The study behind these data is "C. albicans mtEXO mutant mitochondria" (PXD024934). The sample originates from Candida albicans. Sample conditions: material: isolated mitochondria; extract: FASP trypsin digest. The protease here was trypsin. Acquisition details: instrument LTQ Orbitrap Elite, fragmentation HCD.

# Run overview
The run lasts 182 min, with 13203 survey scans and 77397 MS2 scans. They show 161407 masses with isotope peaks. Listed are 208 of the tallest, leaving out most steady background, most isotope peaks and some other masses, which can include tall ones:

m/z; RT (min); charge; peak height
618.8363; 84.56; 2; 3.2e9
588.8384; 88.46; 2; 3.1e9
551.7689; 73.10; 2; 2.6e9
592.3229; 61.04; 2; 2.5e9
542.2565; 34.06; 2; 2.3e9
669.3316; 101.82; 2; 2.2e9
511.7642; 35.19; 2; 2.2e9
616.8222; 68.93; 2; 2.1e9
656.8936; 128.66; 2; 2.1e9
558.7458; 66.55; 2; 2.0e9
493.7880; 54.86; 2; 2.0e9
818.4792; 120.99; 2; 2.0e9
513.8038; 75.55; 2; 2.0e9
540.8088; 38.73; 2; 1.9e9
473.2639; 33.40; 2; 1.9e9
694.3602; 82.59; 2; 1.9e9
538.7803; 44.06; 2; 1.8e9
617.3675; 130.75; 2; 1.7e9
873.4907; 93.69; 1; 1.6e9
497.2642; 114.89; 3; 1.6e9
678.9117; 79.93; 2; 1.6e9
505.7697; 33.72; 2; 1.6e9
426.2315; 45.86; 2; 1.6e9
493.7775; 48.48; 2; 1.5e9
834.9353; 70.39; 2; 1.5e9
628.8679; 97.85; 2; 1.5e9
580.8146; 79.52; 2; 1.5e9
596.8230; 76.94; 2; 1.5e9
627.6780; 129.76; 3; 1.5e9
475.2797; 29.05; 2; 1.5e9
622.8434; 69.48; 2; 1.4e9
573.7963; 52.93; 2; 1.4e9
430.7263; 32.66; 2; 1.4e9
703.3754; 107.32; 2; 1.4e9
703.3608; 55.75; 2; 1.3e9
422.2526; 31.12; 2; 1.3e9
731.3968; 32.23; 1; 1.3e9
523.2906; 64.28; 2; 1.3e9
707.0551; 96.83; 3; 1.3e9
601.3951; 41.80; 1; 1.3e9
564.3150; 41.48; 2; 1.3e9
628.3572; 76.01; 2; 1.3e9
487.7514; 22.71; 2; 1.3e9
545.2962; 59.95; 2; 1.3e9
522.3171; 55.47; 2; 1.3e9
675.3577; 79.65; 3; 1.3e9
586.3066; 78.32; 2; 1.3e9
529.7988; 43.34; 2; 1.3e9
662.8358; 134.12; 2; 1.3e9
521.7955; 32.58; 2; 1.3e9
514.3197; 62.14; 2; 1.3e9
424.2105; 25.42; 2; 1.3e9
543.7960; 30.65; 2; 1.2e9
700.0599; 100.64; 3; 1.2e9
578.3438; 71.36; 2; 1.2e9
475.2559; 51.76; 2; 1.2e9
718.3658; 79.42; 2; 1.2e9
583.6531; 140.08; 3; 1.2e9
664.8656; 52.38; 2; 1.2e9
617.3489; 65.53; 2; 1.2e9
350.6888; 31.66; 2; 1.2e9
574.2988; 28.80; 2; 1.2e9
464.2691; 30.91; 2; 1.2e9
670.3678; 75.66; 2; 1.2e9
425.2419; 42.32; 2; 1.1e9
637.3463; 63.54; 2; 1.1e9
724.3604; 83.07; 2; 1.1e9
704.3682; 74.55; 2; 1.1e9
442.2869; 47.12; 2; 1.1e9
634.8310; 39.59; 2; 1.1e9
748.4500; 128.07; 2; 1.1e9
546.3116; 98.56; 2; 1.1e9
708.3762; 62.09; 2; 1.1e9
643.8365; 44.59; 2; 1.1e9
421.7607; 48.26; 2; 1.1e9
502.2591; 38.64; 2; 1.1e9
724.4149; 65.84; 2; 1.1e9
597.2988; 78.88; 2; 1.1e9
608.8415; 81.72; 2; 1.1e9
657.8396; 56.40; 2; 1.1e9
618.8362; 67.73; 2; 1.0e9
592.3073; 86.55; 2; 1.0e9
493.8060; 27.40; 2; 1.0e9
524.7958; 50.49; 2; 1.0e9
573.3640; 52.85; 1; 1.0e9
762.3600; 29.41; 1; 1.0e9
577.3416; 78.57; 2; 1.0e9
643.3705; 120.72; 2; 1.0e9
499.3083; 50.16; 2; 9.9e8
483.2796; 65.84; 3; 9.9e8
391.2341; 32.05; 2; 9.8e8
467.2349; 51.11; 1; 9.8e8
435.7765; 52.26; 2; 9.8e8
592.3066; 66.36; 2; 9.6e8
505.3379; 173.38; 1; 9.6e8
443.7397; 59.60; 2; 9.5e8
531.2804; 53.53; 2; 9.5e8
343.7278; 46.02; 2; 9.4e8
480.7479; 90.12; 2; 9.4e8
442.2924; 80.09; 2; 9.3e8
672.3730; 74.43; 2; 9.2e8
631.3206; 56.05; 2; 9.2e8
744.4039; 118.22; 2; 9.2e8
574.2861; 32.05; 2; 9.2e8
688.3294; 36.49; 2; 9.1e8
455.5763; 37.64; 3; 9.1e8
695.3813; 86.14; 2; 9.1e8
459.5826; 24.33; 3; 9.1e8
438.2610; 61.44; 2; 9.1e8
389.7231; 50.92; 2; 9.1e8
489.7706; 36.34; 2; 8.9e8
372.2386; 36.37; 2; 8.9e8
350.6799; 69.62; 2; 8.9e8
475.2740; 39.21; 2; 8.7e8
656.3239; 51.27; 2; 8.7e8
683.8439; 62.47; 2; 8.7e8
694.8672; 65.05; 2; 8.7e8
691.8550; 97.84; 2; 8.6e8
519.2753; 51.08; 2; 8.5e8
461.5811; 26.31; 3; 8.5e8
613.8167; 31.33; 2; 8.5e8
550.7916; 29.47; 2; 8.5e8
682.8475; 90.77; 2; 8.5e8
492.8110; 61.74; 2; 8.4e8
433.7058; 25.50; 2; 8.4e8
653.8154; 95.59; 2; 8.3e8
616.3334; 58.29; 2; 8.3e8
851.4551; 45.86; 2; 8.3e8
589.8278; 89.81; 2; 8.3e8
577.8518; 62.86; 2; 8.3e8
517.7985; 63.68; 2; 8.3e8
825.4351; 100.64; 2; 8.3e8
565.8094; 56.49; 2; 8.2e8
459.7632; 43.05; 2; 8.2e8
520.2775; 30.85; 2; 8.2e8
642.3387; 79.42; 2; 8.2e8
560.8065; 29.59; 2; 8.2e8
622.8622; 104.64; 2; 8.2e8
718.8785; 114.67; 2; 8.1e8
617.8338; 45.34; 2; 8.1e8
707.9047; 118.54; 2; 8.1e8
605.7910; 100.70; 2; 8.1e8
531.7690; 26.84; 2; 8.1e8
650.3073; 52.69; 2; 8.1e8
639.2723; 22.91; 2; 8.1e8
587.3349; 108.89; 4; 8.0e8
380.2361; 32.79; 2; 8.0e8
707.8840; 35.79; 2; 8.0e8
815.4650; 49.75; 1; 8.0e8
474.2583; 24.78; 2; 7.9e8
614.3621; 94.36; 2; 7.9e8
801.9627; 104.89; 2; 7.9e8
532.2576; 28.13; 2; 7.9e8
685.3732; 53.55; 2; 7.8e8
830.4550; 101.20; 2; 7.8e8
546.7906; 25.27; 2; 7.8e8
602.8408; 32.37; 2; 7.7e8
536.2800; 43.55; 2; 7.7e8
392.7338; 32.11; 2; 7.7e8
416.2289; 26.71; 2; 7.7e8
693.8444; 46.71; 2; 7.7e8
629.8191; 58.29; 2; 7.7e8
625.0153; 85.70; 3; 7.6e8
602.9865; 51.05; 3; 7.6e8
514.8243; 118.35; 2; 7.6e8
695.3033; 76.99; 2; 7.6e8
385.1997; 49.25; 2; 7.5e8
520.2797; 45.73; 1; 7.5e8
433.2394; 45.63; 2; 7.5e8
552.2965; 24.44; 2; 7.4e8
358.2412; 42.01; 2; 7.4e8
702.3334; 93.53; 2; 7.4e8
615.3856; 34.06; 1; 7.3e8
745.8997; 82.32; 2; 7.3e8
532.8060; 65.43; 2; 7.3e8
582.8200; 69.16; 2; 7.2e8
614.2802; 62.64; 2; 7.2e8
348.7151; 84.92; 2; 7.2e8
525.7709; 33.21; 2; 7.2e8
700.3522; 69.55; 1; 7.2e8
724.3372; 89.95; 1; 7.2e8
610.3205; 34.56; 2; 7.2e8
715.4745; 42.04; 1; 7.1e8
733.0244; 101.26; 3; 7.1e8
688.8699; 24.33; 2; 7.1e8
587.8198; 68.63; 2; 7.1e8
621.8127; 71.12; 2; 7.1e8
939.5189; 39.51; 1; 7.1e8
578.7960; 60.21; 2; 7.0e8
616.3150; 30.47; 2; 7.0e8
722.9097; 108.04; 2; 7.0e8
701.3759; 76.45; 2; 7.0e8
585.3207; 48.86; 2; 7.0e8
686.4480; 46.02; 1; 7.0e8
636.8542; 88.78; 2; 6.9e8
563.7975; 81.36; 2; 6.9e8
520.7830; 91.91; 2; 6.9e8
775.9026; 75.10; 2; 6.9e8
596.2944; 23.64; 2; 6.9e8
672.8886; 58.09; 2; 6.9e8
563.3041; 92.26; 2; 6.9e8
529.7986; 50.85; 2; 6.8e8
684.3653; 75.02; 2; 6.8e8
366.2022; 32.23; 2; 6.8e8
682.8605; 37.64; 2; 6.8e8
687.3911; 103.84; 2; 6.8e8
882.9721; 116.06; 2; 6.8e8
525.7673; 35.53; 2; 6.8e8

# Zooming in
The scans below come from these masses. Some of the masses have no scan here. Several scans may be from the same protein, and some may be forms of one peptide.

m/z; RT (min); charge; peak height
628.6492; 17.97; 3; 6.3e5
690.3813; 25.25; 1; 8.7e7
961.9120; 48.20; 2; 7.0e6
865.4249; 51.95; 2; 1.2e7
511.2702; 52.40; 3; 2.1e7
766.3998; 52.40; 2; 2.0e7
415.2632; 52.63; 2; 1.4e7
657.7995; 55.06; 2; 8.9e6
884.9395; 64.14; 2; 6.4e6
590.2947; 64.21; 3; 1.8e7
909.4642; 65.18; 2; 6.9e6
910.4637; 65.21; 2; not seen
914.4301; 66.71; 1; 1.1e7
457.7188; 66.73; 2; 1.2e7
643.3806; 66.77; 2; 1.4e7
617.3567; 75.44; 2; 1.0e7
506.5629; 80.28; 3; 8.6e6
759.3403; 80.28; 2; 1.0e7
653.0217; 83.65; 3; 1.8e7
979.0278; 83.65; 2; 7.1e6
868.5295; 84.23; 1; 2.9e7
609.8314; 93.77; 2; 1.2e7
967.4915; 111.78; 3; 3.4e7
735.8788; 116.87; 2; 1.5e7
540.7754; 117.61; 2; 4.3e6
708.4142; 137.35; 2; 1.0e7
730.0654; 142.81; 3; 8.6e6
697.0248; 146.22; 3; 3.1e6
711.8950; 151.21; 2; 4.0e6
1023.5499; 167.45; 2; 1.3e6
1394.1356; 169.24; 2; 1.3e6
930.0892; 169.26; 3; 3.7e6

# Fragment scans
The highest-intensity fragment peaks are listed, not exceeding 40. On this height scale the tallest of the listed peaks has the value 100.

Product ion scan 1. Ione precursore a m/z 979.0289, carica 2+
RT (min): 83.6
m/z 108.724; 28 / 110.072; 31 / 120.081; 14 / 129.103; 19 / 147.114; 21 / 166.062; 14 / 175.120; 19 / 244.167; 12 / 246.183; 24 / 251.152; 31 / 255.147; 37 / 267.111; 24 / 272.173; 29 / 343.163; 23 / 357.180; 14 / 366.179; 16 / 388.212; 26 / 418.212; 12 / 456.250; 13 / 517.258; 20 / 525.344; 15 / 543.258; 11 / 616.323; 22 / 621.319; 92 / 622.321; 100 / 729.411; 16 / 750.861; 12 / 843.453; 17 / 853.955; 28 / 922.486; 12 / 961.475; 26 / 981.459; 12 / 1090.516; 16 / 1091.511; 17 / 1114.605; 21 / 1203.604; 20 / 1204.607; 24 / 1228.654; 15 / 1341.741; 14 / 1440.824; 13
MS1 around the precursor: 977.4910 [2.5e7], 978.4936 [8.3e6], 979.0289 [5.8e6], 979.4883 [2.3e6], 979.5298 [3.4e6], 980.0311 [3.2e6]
Fragment assignments: 147.114 (y1 +K); 246.183 (y2 +V); 1114.605 (y10); 1228.654 (y11 +N); 1341.741 (y12 +I); 853.955 (y15++ +HEV); 922.486 (y16++ +H); 251.152 (b2 +IH); 388.212 (b3 +H); 517.258 (b4 +E); 616.323 (b5 +V); 729.411 (b6 +I); 843.453 (b7 +N); 129.103 (y1-H2O); 366.179 (int HEV); 456.250 (int EVIN); 110.072 (imm(H))
Sequence: IHHEVINPEEVSDLVVK
ID confidence: confident, 99%
Protein: ATPase expression protein 1 (AEP1, A0A1D8PPI1)

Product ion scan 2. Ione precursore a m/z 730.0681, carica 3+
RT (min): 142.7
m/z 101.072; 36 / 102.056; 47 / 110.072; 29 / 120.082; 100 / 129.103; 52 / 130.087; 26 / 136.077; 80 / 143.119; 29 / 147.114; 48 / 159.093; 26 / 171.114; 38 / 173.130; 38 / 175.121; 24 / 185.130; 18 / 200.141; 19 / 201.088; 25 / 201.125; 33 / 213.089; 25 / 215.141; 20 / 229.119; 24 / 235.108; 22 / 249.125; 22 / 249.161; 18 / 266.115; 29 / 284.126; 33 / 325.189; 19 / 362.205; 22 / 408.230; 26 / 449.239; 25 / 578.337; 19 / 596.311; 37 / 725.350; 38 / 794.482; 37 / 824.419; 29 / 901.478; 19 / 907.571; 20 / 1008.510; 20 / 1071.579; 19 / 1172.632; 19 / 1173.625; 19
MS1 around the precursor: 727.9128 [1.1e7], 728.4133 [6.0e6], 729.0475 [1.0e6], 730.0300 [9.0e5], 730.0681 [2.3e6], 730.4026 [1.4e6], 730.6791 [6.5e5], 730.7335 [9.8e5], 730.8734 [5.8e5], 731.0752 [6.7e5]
Fragment assignments: 147.114 (y1 +K); 408.230 (y3 +NF); 578.337 (y5 +GI); 1008.510 (y9); 794.482 (b7); 907.571 (b8 +L); 129.103 (y1-H2O); 130.087 (y1-NH3); 200.141 (a2); 120.082 (imm(F))
Sequence: NLKPDLLLLC[Carbamidomethyl]SDDLGINFK
ID confidence: probable, 90%
Protein: Peroxisome assembly protein 22 (PEX22, Q59KM6)

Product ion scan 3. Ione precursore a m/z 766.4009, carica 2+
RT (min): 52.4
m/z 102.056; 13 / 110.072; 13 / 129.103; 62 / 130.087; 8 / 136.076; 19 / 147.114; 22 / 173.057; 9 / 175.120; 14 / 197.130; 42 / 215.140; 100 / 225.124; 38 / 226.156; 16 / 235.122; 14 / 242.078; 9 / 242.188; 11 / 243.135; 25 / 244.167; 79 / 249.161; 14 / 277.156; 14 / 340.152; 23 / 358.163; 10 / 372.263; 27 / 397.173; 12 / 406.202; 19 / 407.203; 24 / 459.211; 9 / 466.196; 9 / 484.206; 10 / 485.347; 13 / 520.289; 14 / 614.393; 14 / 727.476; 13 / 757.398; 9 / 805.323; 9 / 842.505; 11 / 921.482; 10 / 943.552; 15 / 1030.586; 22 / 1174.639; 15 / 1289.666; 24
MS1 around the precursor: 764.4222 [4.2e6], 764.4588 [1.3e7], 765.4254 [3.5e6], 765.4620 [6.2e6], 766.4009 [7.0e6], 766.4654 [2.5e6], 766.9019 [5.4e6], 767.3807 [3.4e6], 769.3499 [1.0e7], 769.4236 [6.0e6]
Fragment assignments: 147.114 (y1 +K); 244.167 (y2 +P); 372.263 (y3 +K); 485.347 (y4 +L); 614.393 (y5 +E); 727.476 (y6 +I); 842.505 (y7 +D); 943.552 (y8 +T); 1030.586 (y9 +S); 1174.639 (y11 +GS); 1289.666 (y12 +D); 243.135 (b2 +EL); 358.163 (b3 +D); 805.323 (b8); 129.103 (y1-H2O); 130.087 (y1-NH3); 226.156 (y2-H2O); 225.124 (b2-H2O); 340.152 (b3-H2O); 397.173 (b4-H2O); 484.206 (b5-H2O); 102.056 (a1); 215.140 (a2); 757.398 (prec-H2O++); 173.057 (int DG); 242.188 (int LK); 459.211 (int TDIE)
Sequence: ELDGSSTDIELKPK
ID confidence: confident, 99%
Protein: Peroxisome assembly protein 22 (PEX22, Q59KM6)

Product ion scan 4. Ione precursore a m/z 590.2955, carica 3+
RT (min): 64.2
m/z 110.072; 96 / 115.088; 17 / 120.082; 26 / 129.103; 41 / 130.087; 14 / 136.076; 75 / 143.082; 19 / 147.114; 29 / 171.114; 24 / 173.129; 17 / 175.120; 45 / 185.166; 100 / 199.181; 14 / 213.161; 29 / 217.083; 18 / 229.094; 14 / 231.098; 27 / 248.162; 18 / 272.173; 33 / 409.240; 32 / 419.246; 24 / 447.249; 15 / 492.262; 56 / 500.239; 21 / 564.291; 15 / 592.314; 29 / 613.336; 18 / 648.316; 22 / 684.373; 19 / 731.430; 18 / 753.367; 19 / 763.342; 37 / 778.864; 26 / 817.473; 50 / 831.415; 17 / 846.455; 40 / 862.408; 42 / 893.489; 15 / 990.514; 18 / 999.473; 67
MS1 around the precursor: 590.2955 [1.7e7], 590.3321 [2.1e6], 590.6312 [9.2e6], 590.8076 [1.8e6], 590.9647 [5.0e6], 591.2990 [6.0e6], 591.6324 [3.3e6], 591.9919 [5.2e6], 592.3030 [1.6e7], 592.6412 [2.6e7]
Fragment assignments: 175.120 (y1 +R); 419.246 (y3 +LM); 648.316 (y5 +ND); 763.342 (y6 +D); 862.408 (y7 +V); 999.473 (y8 +H); 500.239 (y8++); 778.864 (y13++); 213.161 (b2 +VL); 185.166 (a2); 229.094 (int NN); 231.098 (int TE); 110.072 (imm(H))
Sequence: VLTENNVHVDNDLMR
ID confidence: confident, 99%
Protein: ATPase expression protein 1 (AEP1, A0A1D8PPI1)

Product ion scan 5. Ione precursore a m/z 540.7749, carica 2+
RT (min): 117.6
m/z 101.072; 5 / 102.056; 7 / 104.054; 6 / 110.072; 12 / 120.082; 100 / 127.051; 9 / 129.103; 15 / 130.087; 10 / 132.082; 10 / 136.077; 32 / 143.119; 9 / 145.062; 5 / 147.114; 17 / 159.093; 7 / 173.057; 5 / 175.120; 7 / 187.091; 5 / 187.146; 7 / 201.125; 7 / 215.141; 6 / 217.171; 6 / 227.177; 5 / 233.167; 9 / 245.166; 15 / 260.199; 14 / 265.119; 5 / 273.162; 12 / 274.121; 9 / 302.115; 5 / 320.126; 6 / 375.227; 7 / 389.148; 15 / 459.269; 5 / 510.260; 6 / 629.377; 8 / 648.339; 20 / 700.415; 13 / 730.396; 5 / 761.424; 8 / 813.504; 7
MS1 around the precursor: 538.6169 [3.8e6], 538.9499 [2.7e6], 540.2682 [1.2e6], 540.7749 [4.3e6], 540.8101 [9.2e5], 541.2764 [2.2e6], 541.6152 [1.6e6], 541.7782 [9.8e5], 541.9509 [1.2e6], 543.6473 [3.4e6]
Fragment assignments: 147.114 (y1 +K); 260.199 (y2 +L); 375.227 (y3 +D); 648.339 (y5 +SW); 761.424 (y6 +L); 173.057 (b2 +GD); 320.126 (b3 +F); 129.103 (y1-H2O); 130.087 (y1-NH3); 302.115 (b3-H2O); 145.062 (a2); 201.125 (int LS); 274.121 (int SW); 389.148 (int SWD); 120.082 (imm(F)); 159.093 (imm(W))
Sequence: GDFLSWDLK
ID confidence: confident, 99%
Protein: PH domain-containing protein (CAALFM_C111930WA, A0A1D8PF97)

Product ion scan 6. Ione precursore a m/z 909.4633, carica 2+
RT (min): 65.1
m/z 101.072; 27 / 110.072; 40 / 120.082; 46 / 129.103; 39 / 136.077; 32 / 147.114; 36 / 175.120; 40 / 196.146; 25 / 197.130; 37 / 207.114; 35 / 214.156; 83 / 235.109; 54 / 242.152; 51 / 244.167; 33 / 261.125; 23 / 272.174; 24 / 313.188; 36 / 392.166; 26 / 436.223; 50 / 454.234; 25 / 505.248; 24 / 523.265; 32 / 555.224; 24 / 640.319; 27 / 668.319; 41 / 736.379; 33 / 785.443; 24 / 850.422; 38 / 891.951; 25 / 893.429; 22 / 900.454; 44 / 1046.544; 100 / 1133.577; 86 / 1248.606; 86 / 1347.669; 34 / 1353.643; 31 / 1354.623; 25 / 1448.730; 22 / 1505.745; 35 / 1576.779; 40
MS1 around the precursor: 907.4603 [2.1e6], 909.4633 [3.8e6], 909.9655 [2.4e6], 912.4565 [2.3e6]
Fragment assignments: 175.120 (y1 +R); 523.265 (y4 +GQY); 736.379 (y7 +GGV); 850.422 (y8 +N); 1046.544 (y10 +PV); 1133.577 (y11 +S); 1248.606 (y12 +D); 1347.669 (y13 +V); 1448.730 (y14 +T); 1505.745 (y15 +G); 1576.779 (y16 +A); 242.152 (b2 +QL); 313.188 (b3 +A); 454.234 (b5-NH3); 101.072 (a1); 214.156 (a2); 900.454 (prec-H2O++); 197.130 (int PV); 136.077 (imm(Y))
Sequence: QLAGTVDSPVNGGVGQYR
ID confidence: confident, 99%
Protein: Dck1p (DCK1, A0A1D8PH11)

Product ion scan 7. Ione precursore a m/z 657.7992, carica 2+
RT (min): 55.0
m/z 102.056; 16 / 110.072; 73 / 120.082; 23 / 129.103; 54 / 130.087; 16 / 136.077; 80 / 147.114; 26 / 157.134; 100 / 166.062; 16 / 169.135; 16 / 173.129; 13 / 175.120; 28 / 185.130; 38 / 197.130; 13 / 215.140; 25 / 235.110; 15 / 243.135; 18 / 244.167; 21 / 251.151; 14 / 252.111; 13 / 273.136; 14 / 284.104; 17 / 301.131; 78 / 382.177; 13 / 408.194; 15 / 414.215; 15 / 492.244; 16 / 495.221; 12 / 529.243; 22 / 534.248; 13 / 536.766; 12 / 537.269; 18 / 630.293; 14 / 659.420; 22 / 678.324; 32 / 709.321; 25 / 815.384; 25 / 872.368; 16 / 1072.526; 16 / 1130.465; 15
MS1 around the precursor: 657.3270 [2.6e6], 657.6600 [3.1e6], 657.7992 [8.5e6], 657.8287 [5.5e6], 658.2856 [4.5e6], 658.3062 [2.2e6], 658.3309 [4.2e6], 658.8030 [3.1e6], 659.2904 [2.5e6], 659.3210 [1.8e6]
Fragment assignments: 147.114 (y1 +K); 537.269 (y4 +NFE); 709.321 (y6 +GD); 1130.465 (y9 +EEY); 185.130 (b2 +AI); 129.103 (y1-H2O); 130.087 (y1-NH3); 157.134 (a2); 102.056 (imm(E)); 120.082 (imm(F)); 136.077 (imm(Y))
Sequence: AIEEYGDNFEK
ID confidence: confident, 99%
Protein: ATPase expression protein 1 (AEP1, A0A1D8PPI1)
Likely interfering peptide: LEGSLHWTSER/2 at m/z 657.83, with 175.120 (y1); 243.135 (b2); 492.244 (y4); 678.324 (y5); 815.384 (y6); 1072.526 (y9)

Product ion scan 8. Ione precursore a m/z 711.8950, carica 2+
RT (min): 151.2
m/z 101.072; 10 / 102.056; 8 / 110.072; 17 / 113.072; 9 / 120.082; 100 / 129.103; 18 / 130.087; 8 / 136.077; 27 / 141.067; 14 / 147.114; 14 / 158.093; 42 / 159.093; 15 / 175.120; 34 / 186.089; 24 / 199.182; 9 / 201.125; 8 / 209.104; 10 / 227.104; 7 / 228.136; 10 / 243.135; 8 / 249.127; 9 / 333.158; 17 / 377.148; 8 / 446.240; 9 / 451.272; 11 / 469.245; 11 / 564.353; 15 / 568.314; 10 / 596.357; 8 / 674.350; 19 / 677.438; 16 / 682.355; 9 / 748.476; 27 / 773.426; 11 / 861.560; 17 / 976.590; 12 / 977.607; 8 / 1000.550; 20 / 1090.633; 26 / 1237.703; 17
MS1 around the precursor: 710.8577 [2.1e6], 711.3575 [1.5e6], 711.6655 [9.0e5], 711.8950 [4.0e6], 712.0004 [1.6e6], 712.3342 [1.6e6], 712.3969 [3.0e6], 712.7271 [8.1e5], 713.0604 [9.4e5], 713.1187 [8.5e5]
Fragment assignments: 175.120 (y1 +R); 451.272 (y3 +LY); 564.353 (y4 +I); 677.438 (y5 +I); 748.476 (y6 +A); 861.560 (y7 +L); 976.590 (y8 +D); 1090.633 (y9 +N); 1237.703 (y10 +F); 186.089 (b2 +NA); 333.158 (b3 +F); 158.093 (a2); 377.148 (int FND); 120.082 (imm(F)); 136.077 (imm(Y))
Sequence: NAFNDLAIILYR
ID confidence: confident, 99%
Protein: Dck1p (DCK1, A0A1D8PH11)

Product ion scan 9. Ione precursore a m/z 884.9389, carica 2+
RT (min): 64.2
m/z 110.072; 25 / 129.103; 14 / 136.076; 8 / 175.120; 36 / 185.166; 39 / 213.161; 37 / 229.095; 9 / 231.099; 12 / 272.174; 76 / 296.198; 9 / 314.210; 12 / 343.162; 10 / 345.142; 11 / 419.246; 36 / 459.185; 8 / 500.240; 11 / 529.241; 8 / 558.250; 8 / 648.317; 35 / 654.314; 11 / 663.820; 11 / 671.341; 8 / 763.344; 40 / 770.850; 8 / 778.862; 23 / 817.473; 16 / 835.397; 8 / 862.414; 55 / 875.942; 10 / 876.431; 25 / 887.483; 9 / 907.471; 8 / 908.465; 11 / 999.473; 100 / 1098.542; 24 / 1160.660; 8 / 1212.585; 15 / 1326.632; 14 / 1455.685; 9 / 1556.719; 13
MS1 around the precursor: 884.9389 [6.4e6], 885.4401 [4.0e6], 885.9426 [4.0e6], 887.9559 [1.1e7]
Same neutral mass as scan 4, in a different charge state and at about the same time. The peaks in common include that scan's y1, y3, y5, y6, y7, y8, y8++ and y13++.
Fragment assignments: 175.120 (y1 +R); 419.246 (y3 +LM); 648.317 (y5 +ND); 763.344 (y6 +D); 862.414 (y7 +V); 999.473 (y8 +H); 500.240 (y8++); 1098.542 (y9 +V); 1212.585 (y10 +N); 1326.632 (y11 +N); 663.820 (y11++); 1455.685 (y12 +E); 1556.719 (y13 +T); 778.862 (y13++); 213.161 (b2 +VL); 314.210 (b3 +T); 671.341 (b6 +ENN); 907.471 (b8 +VH); 296.198 (b3-H2O); 654.314 (b6-NH3); 185.166 (a2); 875.942 (prec-H2O++); 876.431 (prec-NH3++); 229.095 (int NN); 231.099 (int TE); 343.162 (int NDL); 345.142 (int TEN); 459.185 (int TENN); 110.072 (imm(H))
Sequence: VLTENNVHVDNDLMR
ID confidence: confident, 99%
Protein: ATPase expression protein 1 (AEP1, A0A1D8PPI1)

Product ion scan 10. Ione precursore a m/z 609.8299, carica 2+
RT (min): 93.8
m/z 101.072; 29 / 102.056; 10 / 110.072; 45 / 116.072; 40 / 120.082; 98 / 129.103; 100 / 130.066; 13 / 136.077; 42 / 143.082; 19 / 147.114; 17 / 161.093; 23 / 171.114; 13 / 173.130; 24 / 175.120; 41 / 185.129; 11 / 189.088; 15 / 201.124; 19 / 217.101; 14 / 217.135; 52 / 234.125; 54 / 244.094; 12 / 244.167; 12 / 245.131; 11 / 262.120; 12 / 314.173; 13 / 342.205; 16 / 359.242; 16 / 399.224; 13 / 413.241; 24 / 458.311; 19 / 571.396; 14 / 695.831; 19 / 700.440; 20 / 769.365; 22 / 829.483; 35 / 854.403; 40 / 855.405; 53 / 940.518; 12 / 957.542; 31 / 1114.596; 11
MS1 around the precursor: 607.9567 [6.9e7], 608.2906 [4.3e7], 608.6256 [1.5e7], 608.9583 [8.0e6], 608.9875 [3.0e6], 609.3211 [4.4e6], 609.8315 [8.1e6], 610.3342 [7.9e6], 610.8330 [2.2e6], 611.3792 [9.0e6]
Fragment assignments: 175.120 (y1 +R); 359.242 (y3 +AL); 458.311 (y4 +V); 571.396 (y5 +I); 700.440 (y6 +E); 829.483 (y7 +E); 957.542 (y8 +Q); 262.120 (b2 +NF); 940.518 (y8-NH3); 234.125 (a2); 342.205 (int EIV); 413.241 (int EIVA); 101.072 (imm(Q)); 102.056 (imm(E)); 120.082 (imm(F))
Sequence: NFQEEIVALR
ID confidence: confident, 99%
Protein: Dck1p (DCK1, A0A1D8PH11)

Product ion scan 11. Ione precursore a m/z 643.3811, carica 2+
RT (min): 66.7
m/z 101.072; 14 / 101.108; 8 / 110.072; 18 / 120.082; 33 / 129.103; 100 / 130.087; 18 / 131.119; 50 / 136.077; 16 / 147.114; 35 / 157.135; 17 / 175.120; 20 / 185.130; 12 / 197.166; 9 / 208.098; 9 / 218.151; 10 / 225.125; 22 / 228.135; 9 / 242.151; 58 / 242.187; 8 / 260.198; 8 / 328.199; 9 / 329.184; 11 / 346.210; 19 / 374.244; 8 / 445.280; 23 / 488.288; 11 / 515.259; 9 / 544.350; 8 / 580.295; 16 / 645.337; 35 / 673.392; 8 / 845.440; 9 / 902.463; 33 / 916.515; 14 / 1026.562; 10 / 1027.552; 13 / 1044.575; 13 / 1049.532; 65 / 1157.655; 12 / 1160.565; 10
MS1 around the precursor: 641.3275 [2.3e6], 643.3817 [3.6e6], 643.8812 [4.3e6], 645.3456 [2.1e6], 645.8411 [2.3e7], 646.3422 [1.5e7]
Fragment assignments: 147.114 (y1 +K); 260.198 (y2 +L); 374.244 (y3 +N); 488.288 (y4 +N); 916.515 (y8); 1044.575 (y9 +Q); 1157.655 (y10 +L); 242.187 (b2 +KL); 1026.562 (b9); 129.103 (y1-H2O); 130.087 (y1-NH3); 1027.552 (y9-NH3); 101.108 (a1); 101.072 (imm(Q))
Sequence: KLQSDLLNNLK
ID confidence: confident, 99%
Protein: Peroxisome assembly protein 22 (PEX22, Q59KM6)

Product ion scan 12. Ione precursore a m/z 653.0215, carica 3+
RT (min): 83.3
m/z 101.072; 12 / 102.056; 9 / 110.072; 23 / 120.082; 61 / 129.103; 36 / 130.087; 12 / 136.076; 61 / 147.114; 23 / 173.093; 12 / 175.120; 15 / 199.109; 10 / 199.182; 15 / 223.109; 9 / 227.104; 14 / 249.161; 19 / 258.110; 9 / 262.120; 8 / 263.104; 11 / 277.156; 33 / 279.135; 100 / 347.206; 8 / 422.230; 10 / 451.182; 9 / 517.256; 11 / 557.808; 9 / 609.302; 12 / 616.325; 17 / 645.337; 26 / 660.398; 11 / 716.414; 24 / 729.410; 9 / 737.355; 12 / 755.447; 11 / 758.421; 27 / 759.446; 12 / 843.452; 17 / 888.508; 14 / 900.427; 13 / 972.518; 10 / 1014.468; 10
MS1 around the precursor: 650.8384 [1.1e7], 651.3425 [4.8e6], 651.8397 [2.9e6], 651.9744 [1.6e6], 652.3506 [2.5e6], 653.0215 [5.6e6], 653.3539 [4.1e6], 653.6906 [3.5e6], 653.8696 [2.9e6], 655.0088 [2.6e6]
Same neutral mass as scan 1, in a different charge state and at about the same time. Shared peaks include scan 1's b4, b5, b6, b7 and y1.
Fragment assignments: 147.114 (y1 +K); 660.398 (y6); 888.508 (y8 +EV); 557.808 (y10++ +PE); 517.256 (b4); 616.325 (b5 +V); 729.410 (b6 +I); 843.452 (b7 +N); 422.230 (b7++); 129.103 (y1-H2O); 130.087 (y1-NH3); 102.056 (imm(E)); 110.072 (imm(H))
Sequence: IHHEVINPEEVSDLVVK
ID confidence: confident, 99%
Protein: ATPase expression protein 1 (AEP1, A0A1D8PPI1)

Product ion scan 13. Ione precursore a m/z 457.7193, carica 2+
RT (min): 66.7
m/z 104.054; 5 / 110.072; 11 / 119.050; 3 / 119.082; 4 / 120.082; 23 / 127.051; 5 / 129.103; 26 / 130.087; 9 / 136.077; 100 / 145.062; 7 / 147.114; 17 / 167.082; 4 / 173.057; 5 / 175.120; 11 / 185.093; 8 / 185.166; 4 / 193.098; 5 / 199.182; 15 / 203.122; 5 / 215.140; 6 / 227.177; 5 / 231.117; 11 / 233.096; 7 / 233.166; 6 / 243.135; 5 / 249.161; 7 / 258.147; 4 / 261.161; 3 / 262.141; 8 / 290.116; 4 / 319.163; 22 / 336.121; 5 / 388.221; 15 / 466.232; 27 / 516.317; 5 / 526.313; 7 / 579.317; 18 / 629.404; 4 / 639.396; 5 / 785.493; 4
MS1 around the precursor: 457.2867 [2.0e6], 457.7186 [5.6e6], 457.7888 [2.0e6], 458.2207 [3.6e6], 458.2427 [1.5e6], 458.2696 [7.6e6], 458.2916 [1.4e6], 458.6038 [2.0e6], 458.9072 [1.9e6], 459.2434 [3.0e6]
Fragment assignments: 147.114 (y1 +K); 262.141 (y2 +D); 319.163 (y3 +G); 466.232 (y4 +F); 579.317 (y5 +L); 173.057 (b2 +DG); 336.121 (b3 +Y); 129.103 (y1-H2O); 130.087 (y1-NH3); 145.062 (a2); 233.166 (int LF-CO); 261.161 (int LF); 120.082 (imm(F)); 136.077 (imm(Y))
Sequence: DGYLFGDK
ID confidence: confident, 99%
Protein: ATPase expression protein 1 (AEP1, A0A1D8PPI1)
Likely interfering peptide: LLEMTGVIKPGSK/3 at m/z 458.27, with 227.177 (b2); 388.221 (y4); 516.317 (y5); 629.404 (y6); 785.493 (y8)

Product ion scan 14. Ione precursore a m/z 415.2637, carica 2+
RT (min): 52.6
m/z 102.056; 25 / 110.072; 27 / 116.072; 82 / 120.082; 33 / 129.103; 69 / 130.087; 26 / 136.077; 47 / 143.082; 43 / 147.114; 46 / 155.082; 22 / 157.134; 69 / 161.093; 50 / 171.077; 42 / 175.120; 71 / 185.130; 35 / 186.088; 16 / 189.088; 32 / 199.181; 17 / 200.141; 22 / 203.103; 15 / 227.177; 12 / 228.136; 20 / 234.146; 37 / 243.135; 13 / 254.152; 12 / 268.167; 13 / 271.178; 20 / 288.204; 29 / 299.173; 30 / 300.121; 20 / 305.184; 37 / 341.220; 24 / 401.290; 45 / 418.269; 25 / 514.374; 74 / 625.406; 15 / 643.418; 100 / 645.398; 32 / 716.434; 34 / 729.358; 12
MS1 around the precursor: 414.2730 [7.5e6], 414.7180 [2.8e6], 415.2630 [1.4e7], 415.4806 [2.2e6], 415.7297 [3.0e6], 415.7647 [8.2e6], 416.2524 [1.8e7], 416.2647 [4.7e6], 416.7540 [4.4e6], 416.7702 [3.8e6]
Fragment assignments: 147.114 (y1 +K); 234.146 (y2 +S); 305.184 (y3 +A); 418.269 (y4 +L); 645.398 (y6 +NL); 716.434 (y7 +A); 185.130 (b2 +LA); 299.173 (b3 +N); 129.103 (y1-H2O); 130.087 (y1-NH3); 157.134 (a2); 271.178 (a3); 341.220 (int NLL)
Sequence: LANLLASK
ID confidence: confident, 99%
Protein: ATPase expression protein 1 (AEP1, A0A1D8PPI1)

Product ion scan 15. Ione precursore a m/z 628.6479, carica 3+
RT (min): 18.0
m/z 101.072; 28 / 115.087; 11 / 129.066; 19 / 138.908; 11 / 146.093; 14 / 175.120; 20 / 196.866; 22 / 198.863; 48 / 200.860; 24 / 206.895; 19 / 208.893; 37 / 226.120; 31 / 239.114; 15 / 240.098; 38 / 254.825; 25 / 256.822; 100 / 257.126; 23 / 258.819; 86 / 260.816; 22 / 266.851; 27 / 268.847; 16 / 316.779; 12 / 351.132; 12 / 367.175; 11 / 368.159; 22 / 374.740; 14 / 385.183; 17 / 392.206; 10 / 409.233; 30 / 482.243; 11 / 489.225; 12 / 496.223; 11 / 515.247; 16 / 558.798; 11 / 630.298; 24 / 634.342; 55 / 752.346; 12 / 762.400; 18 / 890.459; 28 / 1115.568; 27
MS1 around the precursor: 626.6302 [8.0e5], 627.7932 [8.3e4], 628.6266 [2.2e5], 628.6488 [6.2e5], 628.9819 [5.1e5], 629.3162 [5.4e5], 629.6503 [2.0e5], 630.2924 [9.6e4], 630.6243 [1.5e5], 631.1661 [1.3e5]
Fragment assignments: 175.120 (y1 +R); 409.233 (y3 +PH); 634.342 (y5 +PQ); 762.400 (y6 +Q); 890.459 (y7 +Q); 1115.568 (y9 +PQ); 257.126 (b2 +QQ); 385.183 (b3 +Q); 392.206 (y3-NH3); 239.114 (b2-H2O); 240.098 (b2-NH3); 367.175 (b3-H2O); 368.159 (b3-NH3); 101.072 (a1)
Sequence: QQQQQQPQQQPQPHR
ID confidence: confident, 99%
Protein: PH domain-containing protein (CAALFM_C111930WA, A0A1D8PF97)

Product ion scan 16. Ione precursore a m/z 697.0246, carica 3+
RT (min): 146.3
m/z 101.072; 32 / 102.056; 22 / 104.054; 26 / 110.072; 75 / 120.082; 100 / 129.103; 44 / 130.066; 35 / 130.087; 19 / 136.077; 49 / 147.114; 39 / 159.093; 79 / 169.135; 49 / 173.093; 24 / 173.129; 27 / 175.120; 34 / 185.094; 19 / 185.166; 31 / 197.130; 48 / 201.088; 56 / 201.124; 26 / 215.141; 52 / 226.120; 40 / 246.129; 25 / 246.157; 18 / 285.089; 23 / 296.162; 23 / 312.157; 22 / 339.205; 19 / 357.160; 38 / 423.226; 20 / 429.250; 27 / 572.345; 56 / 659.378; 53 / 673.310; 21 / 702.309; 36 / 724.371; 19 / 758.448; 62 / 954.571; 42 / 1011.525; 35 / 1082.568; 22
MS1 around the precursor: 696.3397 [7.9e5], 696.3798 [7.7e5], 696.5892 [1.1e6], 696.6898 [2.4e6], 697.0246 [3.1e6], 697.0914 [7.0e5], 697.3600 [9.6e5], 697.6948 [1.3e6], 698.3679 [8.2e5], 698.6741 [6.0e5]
Fragment assignments: 147.114 (y1 +K); 572.345 (y5); 659.378 (y6 +S); 758.448 (y7 +V); 954.571 (y9 +PV); 129.103 (y1-H2O); 130.087 (y1-NH3); 312.157 (b3-H2O); 102.056 (a1); 215.141 (a2); 169.135 (int PV-CO); 173.129 (int IS-CO); 185.094 (int SP); 197.130 (int PV); 201.124 (int IS); 226.120 (int PQ); 339.205 (int PQI); 357.160 (int PMQ); 101.072 (imm(Q)); 104.054 (imm(M)); 120.082 (imm(F)); 159.093 (imm(W))
Sequence: EISPMQFWDPVVSPQISK via the M+1 peak
ID confidence: probable, 90%
Protein: ATPase expression protein 1 (AEP1, A0A1D8PPI1)

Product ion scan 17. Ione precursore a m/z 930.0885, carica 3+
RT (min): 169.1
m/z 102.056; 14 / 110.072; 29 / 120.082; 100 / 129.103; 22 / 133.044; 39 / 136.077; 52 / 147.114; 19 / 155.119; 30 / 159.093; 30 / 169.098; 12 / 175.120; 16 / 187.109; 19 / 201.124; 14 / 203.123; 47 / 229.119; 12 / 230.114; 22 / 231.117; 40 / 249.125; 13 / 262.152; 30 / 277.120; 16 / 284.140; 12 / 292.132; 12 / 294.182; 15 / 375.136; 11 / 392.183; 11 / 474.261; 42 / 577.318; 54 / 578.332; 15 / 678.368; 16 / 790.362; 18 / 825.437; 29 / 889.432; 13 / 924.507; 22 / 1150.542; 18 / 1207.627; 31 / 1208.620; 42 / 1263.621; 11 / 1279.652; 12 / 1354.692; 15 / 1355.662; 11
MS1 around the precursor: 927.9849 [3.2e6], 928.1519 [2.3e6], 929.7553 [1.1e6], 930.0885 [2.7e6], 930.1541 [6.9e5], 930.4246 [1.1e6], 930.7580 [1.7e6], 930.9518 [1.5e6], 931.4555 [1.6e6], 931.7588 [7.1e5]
Fragment assignments: 147.114 (y1 +K); 474.261 (y4 +PET); 790.362 (y7 +NSD); 889.432 (y8 +V); 1150.542 (y10 +NF); 1263.621 (y11 +L); 375.136 (b3 +DVC[Carbamidomethyl]); 129.103 (y1-H2O); 229.119 (y4-NH3++); 187.109 (a2); 102.056 (imm(E)); 120.082 (imm(F)); 133.044 (imm(C(cam)))
Sequence: DVC[Carbamidomethyl]PSETTMN[Deamidated]EFLLNFVNSDPETK
ID confidence: likely, 70%
Close rivals: DVC[Carbamidomethyl]PSETTMNEFLLNFVNSDPETK via the M+1 peak - unlikely, 20%
Protein: ATPase expression protein 1 (AEP1, A0A1D8PPI1)

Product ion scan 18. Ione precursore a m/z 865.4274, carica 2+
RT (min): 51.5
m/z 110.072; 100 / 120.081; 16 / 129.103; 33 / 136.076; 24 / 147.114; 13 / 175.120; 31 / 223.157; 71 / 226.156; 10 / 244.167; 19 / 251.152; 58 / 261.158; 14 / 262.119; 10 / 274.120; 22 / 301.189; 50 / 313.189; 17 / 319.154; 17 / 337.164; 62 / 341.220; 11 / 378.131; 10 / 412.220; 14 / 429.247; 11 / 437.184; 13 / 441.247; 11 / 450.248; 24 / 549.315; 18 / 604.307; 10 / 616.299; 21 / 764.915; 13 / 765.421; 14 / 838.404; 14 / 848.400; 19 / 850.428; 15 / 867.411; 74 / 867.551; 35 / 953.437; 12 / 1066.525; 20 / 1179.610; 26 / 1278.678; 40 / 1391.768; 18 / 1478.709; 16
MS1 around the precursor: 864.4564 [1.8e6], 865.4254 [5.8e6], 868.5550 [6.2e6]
Fragment assignments: 147.114 (y1 +K); 261.158 (y2 +N); 616.299 (y5 +PEE); 1478.709 (y12); 251.152 (b2 +HI); 129.103 (y1-H2O); 223.157 (a2); 110.072 (imm(H)); 120.081 (imm(F))
Sequence: HIFDEEKLTPEENK via the M+1 peak
ID confidence: possible, 60%
Protein: ATPase expression protein 1 (AEP1, A0A1D8PPI1), if the peptide is right

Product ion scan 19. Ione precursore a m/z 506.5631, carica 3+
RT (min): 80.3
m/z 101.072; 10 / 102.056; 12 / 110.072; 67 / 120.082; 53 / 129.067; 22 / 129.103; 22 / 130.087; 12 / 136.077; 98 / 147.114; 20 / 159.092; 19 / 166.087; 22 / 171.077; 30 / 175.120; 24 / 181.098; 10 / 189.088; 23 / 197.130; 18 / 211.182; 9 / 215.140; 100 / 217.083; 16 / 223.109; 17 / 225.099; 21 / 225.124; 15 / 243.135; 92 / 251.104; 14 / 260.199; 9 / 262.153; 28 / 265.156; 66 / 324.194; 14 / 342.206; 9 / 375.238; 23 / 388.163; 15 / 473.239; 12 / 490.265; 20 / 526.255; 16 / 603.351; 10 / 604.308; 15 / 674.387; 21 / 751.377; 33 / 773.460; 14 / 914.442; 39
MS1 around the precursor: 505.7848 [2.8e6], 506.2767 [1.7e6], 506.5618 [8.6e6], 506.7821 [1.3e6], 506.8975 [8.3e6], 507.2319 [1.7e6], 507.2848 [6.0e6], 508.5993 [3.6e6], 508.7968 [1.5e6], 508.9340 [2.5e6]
Fragment assignments: 175.120 (y1 +R); 262.153 (y2 +S); 375.238 (y3 +L); 490.265 (y4 +D); 604.308 (y5 +N); 751.377 (y6 +F); 914.442 (y7 +Y); 526.255 (y8++ +H); 217.083 (b2 +TD); 473.239 (y4-NH3); 189.088 (a2); 223.109 (int YS-CO); 225.099 (int SH); 251.104 (int YS); 388.163 (int YSH); 110.072 (imm(H)); 120.082 (imm(F)); 136.077 (imm(Y))
Sequence: TDYSHYFNDLSR
ID confidence: confident, 99%
Protein: Dck1p (DCK1, A0A1D8PH11)

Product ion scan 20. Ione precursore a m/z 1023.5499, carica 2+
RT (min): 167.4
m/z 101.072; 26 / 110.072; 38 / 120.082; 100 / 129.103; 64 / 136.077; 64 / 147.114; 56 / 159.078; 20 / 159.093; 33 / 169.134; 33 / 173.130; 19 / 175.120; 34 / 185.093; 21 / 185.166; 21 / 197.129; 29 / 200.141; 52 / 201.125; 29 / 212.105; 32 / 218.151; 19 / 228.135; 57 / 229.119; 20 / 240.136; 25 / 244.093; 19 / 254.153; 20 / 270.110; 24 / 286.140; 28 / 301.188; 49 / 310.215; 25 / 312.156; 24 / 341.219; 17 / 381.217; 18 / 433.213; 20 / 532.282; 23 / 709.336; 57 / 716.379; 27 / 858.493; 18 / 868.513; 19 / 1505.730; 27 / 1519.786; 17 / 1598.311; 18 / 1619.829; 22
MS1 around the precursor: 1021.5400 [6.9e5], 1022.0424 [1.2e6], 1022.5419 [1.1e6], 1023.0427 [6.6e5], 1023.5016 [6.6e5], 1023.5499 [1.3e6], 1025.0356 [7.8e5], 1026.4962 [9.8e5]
Fragment assignments: none made
Sequence: no peptide assigned

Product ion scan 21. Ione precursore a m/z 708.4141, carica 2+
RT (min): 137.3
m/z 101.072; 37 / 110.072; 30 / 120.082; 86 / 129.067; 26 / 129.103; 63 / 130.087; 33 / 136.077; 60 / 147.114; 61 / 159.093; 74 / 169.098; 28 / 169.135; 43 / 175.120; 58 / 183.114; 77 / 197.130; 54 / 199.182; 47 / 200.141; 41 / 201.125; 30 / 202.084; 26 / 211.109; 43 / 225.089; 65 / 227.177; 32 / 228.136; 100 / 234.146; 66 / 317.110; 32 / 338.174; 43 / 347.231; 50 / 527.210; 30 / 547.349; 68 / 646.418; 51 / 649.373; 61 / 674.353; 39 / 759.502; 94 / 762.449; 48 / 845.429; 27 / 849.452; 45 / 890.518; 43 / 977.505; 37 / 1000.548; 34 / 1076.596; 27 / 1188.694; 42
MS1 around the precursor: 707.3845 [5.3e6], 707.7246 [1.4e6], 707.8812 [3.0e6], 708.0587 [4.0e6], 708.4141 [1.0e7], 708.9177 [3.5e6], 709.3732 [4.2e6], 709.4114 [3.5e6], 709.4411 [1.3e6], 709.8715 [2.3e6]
Fragment assignments: 147.114 (y1 +K); 234.146 (y2 +S); 347.231 (y3 +L); 547.349 (y5 +SI); 646.418 (y6 +V); 759.502 (y7 +L); 1188.694 (y11); 228.136 (b2 +LN); 129.103 (y1-H2O); 130.087 (y1-NH3); 211.109 (b2-NH3); 527.210 (b5-NH3); 200.141 (a2); 317.110 (int SND)
Sequence: LNSNDILVSILSK
ID confidence: confident, 99%
Protein: ATPase expression protein 1 (AEP1, A0A1D8PPI1)

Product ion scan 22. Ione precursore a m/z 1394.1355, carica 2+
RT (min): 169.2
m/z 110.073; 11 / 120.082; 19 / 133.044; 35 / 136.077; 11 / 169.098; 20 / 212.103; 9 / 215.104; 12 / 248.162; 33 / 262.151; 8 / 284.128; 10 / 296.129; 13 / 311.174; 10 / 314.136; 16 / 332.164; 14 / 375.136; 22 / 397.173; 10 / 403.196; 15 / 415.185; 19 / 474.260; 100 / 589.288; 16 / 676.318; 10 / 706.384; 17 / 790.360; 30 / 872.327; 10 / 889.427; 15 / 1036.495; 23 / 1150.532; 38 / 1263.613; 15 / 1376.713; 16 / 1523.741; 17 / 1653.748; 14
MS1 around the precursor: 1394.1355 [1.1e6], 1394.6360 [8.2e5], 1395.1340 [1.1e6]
Fragment assignments: 248.162 (y2 +TK); 474.260 (y4 +PE); 589.288 (y5 +D); 676.318 (y6 +S); 790.360 (y7 +N); 889.427 (y8 +V); 1036.495 (y9 +F); 1150.532 (y10 +N); 1263.613 (y11 +L); 1376.713 (y12 +L); 215.104 (b2 +DV); 375.136 (b3 +C[Carbamidomethyl]); 314.136 (int PSE); 415.185 (int PSET); 120.082 (imm(F)); 133.044 (imm(C(cam)))
Sequence: DVC[Carbamidomethyl]PSETTMNEFLLNFVNSDPETK
ID confidence: confident, 99%
Protein: ATPase expression protein 1 (AEP1, A0A1D8PPI1)

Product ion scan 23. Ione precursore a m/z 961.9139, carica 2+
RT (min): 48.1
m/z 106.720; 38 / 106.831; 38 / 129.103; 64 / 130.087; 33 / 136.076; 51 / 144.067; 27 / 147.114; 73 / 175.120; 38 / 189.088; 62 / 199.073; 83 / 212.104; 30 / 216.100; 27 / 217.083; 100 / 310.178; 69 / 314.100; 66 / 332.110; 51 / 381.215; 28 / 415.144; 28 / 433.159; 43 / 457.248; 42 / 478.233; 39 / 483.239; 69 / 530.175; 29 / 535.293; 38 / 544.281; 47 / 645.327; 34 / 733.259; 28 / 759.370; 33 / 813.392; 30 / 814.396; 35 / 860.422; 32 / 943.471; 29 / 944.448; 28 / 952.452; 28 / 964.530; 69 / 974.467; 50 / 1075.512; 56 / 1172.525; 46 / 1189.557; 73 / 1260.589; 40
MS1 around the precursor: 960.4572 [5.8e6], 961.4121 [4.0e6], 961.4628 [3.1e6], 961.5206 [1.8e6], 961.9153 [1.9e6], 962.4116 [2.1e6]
Fragment assignments: 147.114 (y1 +K); 310.178 (y2 +Y); 457.248 (y3 +F); 544.281 (y4 +S); 645.327 (y5 +T); 759.370 (y6 +N); 860.422 (y7 +T); 974.467 (y8 +N); 1075.512 (y9 +T); 1189.557 (y10 +N); 1260.589 (y11 +A); 217.083 (b2 +DT); 332.110 (b3 +D); 433.159 (b4 +T); 733.259 (b7 +DNA); 129.103 (y1-H2O); 130.087 (y1-NH3); 1172.525 (y10-NH3); 199.073 (b2-H2O); 314.100 (b3-H2O); 415.144 (b4-H2O); 530.175 (b5-H2O); 189.088 (a2); 216.100 (int NT); 136.076 (imm(Y))
Sequence: DTDTDNANTNTNTSFYK via the M+1 peak
ID confidence: confident, 99%
Protein: Peroxisome assembly protein 22 (PEX22, Q59KM6)

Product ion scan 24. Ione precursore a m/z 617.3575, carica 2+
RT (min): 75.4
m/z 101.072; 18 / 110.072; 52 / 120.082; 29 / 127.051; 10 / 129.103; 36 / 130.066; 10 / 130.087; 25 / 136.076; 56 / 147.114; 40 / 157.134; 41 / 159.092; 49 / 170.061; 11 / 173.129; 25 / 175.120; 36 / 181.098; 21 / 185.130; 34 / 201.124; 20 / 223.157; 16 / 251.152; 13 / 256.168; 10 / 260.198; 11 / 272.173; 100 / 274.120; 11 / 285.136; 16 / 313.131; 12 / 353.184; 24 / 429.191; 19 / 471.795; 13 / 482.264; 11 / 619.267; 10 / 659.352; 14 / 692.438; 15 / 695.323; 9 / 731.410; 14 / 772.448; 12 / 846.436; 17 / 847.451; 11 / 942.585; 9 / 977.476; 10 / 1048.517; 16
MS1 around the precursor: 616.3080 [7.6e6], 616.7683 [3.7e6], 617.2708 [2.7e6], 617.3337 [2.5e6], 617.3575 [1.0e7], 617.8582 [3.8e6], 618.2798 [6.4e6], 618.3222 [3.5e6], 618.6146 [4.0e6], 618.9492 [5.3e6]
Fragment assignments: 147.114 (y1 +K); 260.198 (y2 +L); 692.438 (y6); 942.585 (y8 +HI); 471.795 (y8++); 429.191 (b3 +YQH); 129.103 (y1-H2O); 130.087 (y1-NH3); 274.120 (b2-H2O); 101.072 (imm(Q)); 110.072 (imm(H)); 120.082 (imm(F)); 136.076 (imm(Y))
Sequence: YQHILFATLK
ID confidence: confident, 99%
Protein: ATPase expression protein 1 (AEP1, A0A1D8PPI1)

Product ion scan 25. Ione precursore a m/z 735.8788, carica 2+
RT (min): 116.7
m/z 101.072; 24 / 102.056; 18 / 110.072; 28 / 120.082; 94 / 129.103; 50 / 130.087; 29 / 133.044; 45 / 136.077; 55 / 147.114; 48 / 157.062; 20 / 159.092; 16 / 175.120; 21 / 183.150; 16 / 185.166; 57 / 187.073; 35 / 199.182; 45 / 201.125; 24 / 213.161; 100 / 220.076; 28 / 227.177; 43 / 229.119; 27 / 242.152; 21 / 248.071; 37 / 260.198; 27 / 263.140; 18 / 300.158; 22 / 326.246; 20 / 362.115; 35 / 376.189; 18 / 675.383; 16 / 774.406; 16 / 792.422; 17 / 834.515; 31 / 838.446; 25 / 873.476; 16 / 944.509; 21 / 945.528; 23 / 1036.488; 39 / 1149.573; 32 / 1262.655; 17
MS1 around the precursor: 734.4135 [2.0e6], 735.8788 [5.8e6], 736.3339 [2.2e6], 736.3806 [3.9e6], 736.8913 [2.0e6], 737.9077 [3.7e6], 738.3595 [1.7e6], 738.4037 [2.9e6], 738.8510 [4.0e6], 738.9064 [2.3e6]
Fragment assignments: 147.114 (y1 +K); 260.198 (y2 +L); 834.515 (y7); 248.071 (b2 +C[Carbamidomethyl]S); 362.115 (b3 +N); 129.103 (y1-H2O); 130.087 (y1-NH3); 133.044 (a1); 220.076 (a2); 101.072 (imm(Q)); 120.082 (imm(F)); 136.077 (imm(Y))
Sequence: C[Carbamidomethyl]SNFQGYLQILK
ID confidence: probable, 90%
Protein: Peroxisome assembly protein 22 (PEX22, Q59KM6)

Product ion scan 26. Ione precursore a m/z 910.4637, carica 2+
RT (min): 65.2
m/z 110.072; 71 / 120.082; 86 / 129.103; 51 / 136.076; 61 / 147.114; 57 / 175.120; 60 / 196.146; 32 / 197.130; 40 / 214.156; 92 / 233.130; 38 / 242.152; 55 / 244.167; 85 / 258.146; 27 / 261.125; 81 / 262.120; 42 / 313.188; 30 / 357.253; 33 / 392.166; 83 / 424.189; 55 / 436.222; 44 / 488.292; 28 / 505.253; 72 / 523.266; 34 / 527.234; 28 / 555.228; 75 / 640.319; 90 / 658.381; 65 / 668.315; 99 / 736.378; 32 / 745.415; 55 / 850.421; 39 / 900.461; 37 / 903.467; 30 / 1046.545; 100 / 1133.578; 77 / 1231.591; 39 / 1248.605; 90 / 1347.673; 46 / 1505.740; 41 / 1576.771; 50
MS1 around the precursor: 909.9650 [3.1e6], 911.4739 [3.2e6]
Fragment assignments: 175.120 (y1 +R); 523.266 (y4 +GQY); 736.378 (y7 +GGV); 850.421 (y8 +N); 1046.545 (y10 +PV); 1133.578 (y11 +S); 1248.605 (y12 +D); 1347.673 (y13 +V); 1505.740 (y15 +GT); 1576.771 (y16 +A); 242.152 (b2 +QL); 313.188 (b3 +A); 505.253 (y4-H2O); 214.156 (a2); 900.461 (prec-H2O++); 197.130 (int PV); 258.146 (int GTV); 136.076 (imm(Y))
Sequence: QLAGTVDSPVNGGVGQYR via the M+2 peak
ID confidence: confident, 98%
Protein: Dck1p (DCK1, A0A1D8PH11)

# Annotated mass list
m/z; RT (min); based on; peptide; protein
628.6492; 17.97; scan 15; QQQQQQPQQQPQPHR; PH domain-containing protein (A0A1D8PF97)
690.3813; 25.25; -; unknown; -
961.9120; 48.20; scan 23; DTDTDNANTNTNTSFYK via the M+1 peak; PEX22
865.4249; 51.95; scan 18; HIFDEEKLTPEENK via the M+1 peak (uncertain); AEP1, if the peptide is right
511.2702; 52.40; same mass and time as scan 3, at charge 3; ELDGSSTDIELKPK; PEX22
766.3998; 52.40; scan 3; ELDGSSTDIELKPK; PEX22
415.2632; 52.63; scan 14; LANLLASK; AEP1
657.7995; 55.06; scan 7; AIEEYGDNFEK; AEP1
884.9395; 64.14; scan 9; VLTENNVHVDNDLMR; AEP1
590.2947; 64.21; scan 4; VLTENNVHVDNDLMR; AEP1
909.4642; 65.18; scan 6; QLAGTVDSPVNGGVGQYR; DCK1
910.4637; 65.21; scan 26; QLAGTVDSPVNGGVGQYR via the M+2 peak; DCK1
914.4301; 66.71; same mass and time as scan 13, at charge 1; DGYLFGDK; AEP1
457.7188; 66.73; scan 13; DGYLFGDK; AEP1
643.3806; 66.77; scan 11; KLQSDLLNNLK; PEX22
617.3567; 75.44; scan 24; YQHILFATLK; AEP1
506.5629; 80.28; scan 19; TDYSHYFNDLSR; DCK1
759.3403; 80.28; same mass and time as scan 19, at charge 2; TDYSHYFNDLSR; DCK1
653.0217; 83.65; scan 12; IHHEVINPEEVSDLVVK; AEP1
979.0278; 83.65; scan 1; IHHEVINPEEVSDLVVK; AEP1
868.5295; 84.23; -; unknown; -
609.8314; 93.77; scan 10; NFQEEIVALR; DCK1
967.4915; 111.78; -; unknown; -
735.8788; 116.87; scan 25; C[Carbamidomethyl]SNFQGYLQILK; PEX22
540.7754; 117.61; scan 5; GDFLSWDLK; PH domain-containing protein (A0A1D8PF97)
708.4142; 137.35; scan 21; LNSNDILVSILSK; AEP1
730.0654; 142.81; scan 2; NLKPDLLLLC[Carbamidomethyl]SDDLGINFK; PEX22
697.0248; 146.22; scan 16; EISPMQFWDPVVSPQISK via the M+1 peak; AEP1
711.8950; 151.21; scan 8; NAFNDLAIILYR; DCK1
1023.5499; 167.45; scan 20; unknown; -
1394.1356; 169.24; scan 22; DVC[Carbamidomethyl]PSETTMNEFLLNFVNSDPETK; AEP1
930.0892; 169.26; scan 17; DVC[Carbamidomethyl]PSETTMN[Deamidated]EFLLNFVNSDPETK (uncertain); AEP1

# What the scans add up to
- Scans 1, 4, 7, 9, 12, 13, 14, 16, 17, 21, 22 and 24: 9 peptides of ATPase expression protein 1 (AEP1, A0A1D8PPI1). These scans cover residues 62-99, 134-162, 273-280, 296-319, 373-382 and 398-412 of its 416 residues. Scan 18 may belong here too.
- Scans 2, 3, 11, 23 and 25: 5 peptides of Peroxisome assembly protein 22 (PEX22, Q59KM6). These scans cover residues 49-62, 119-135 and 145-186 of its 207 residues.
- Scans 5 and 15: 2 peptides of PH domain-containing protein (CAALFM_C111930WA, A0A1D8PF97). These scans cover residues 380-388 and 986-1000 of its 1021 residues.
- Scans 6, 8, 10, 19 and 26: 4 peptides of Dck1p (DCK1, A0A1D8PH11). These scans cover residues 1695-1724, 1747-1758 and 1785-1794 of its 1914 residues.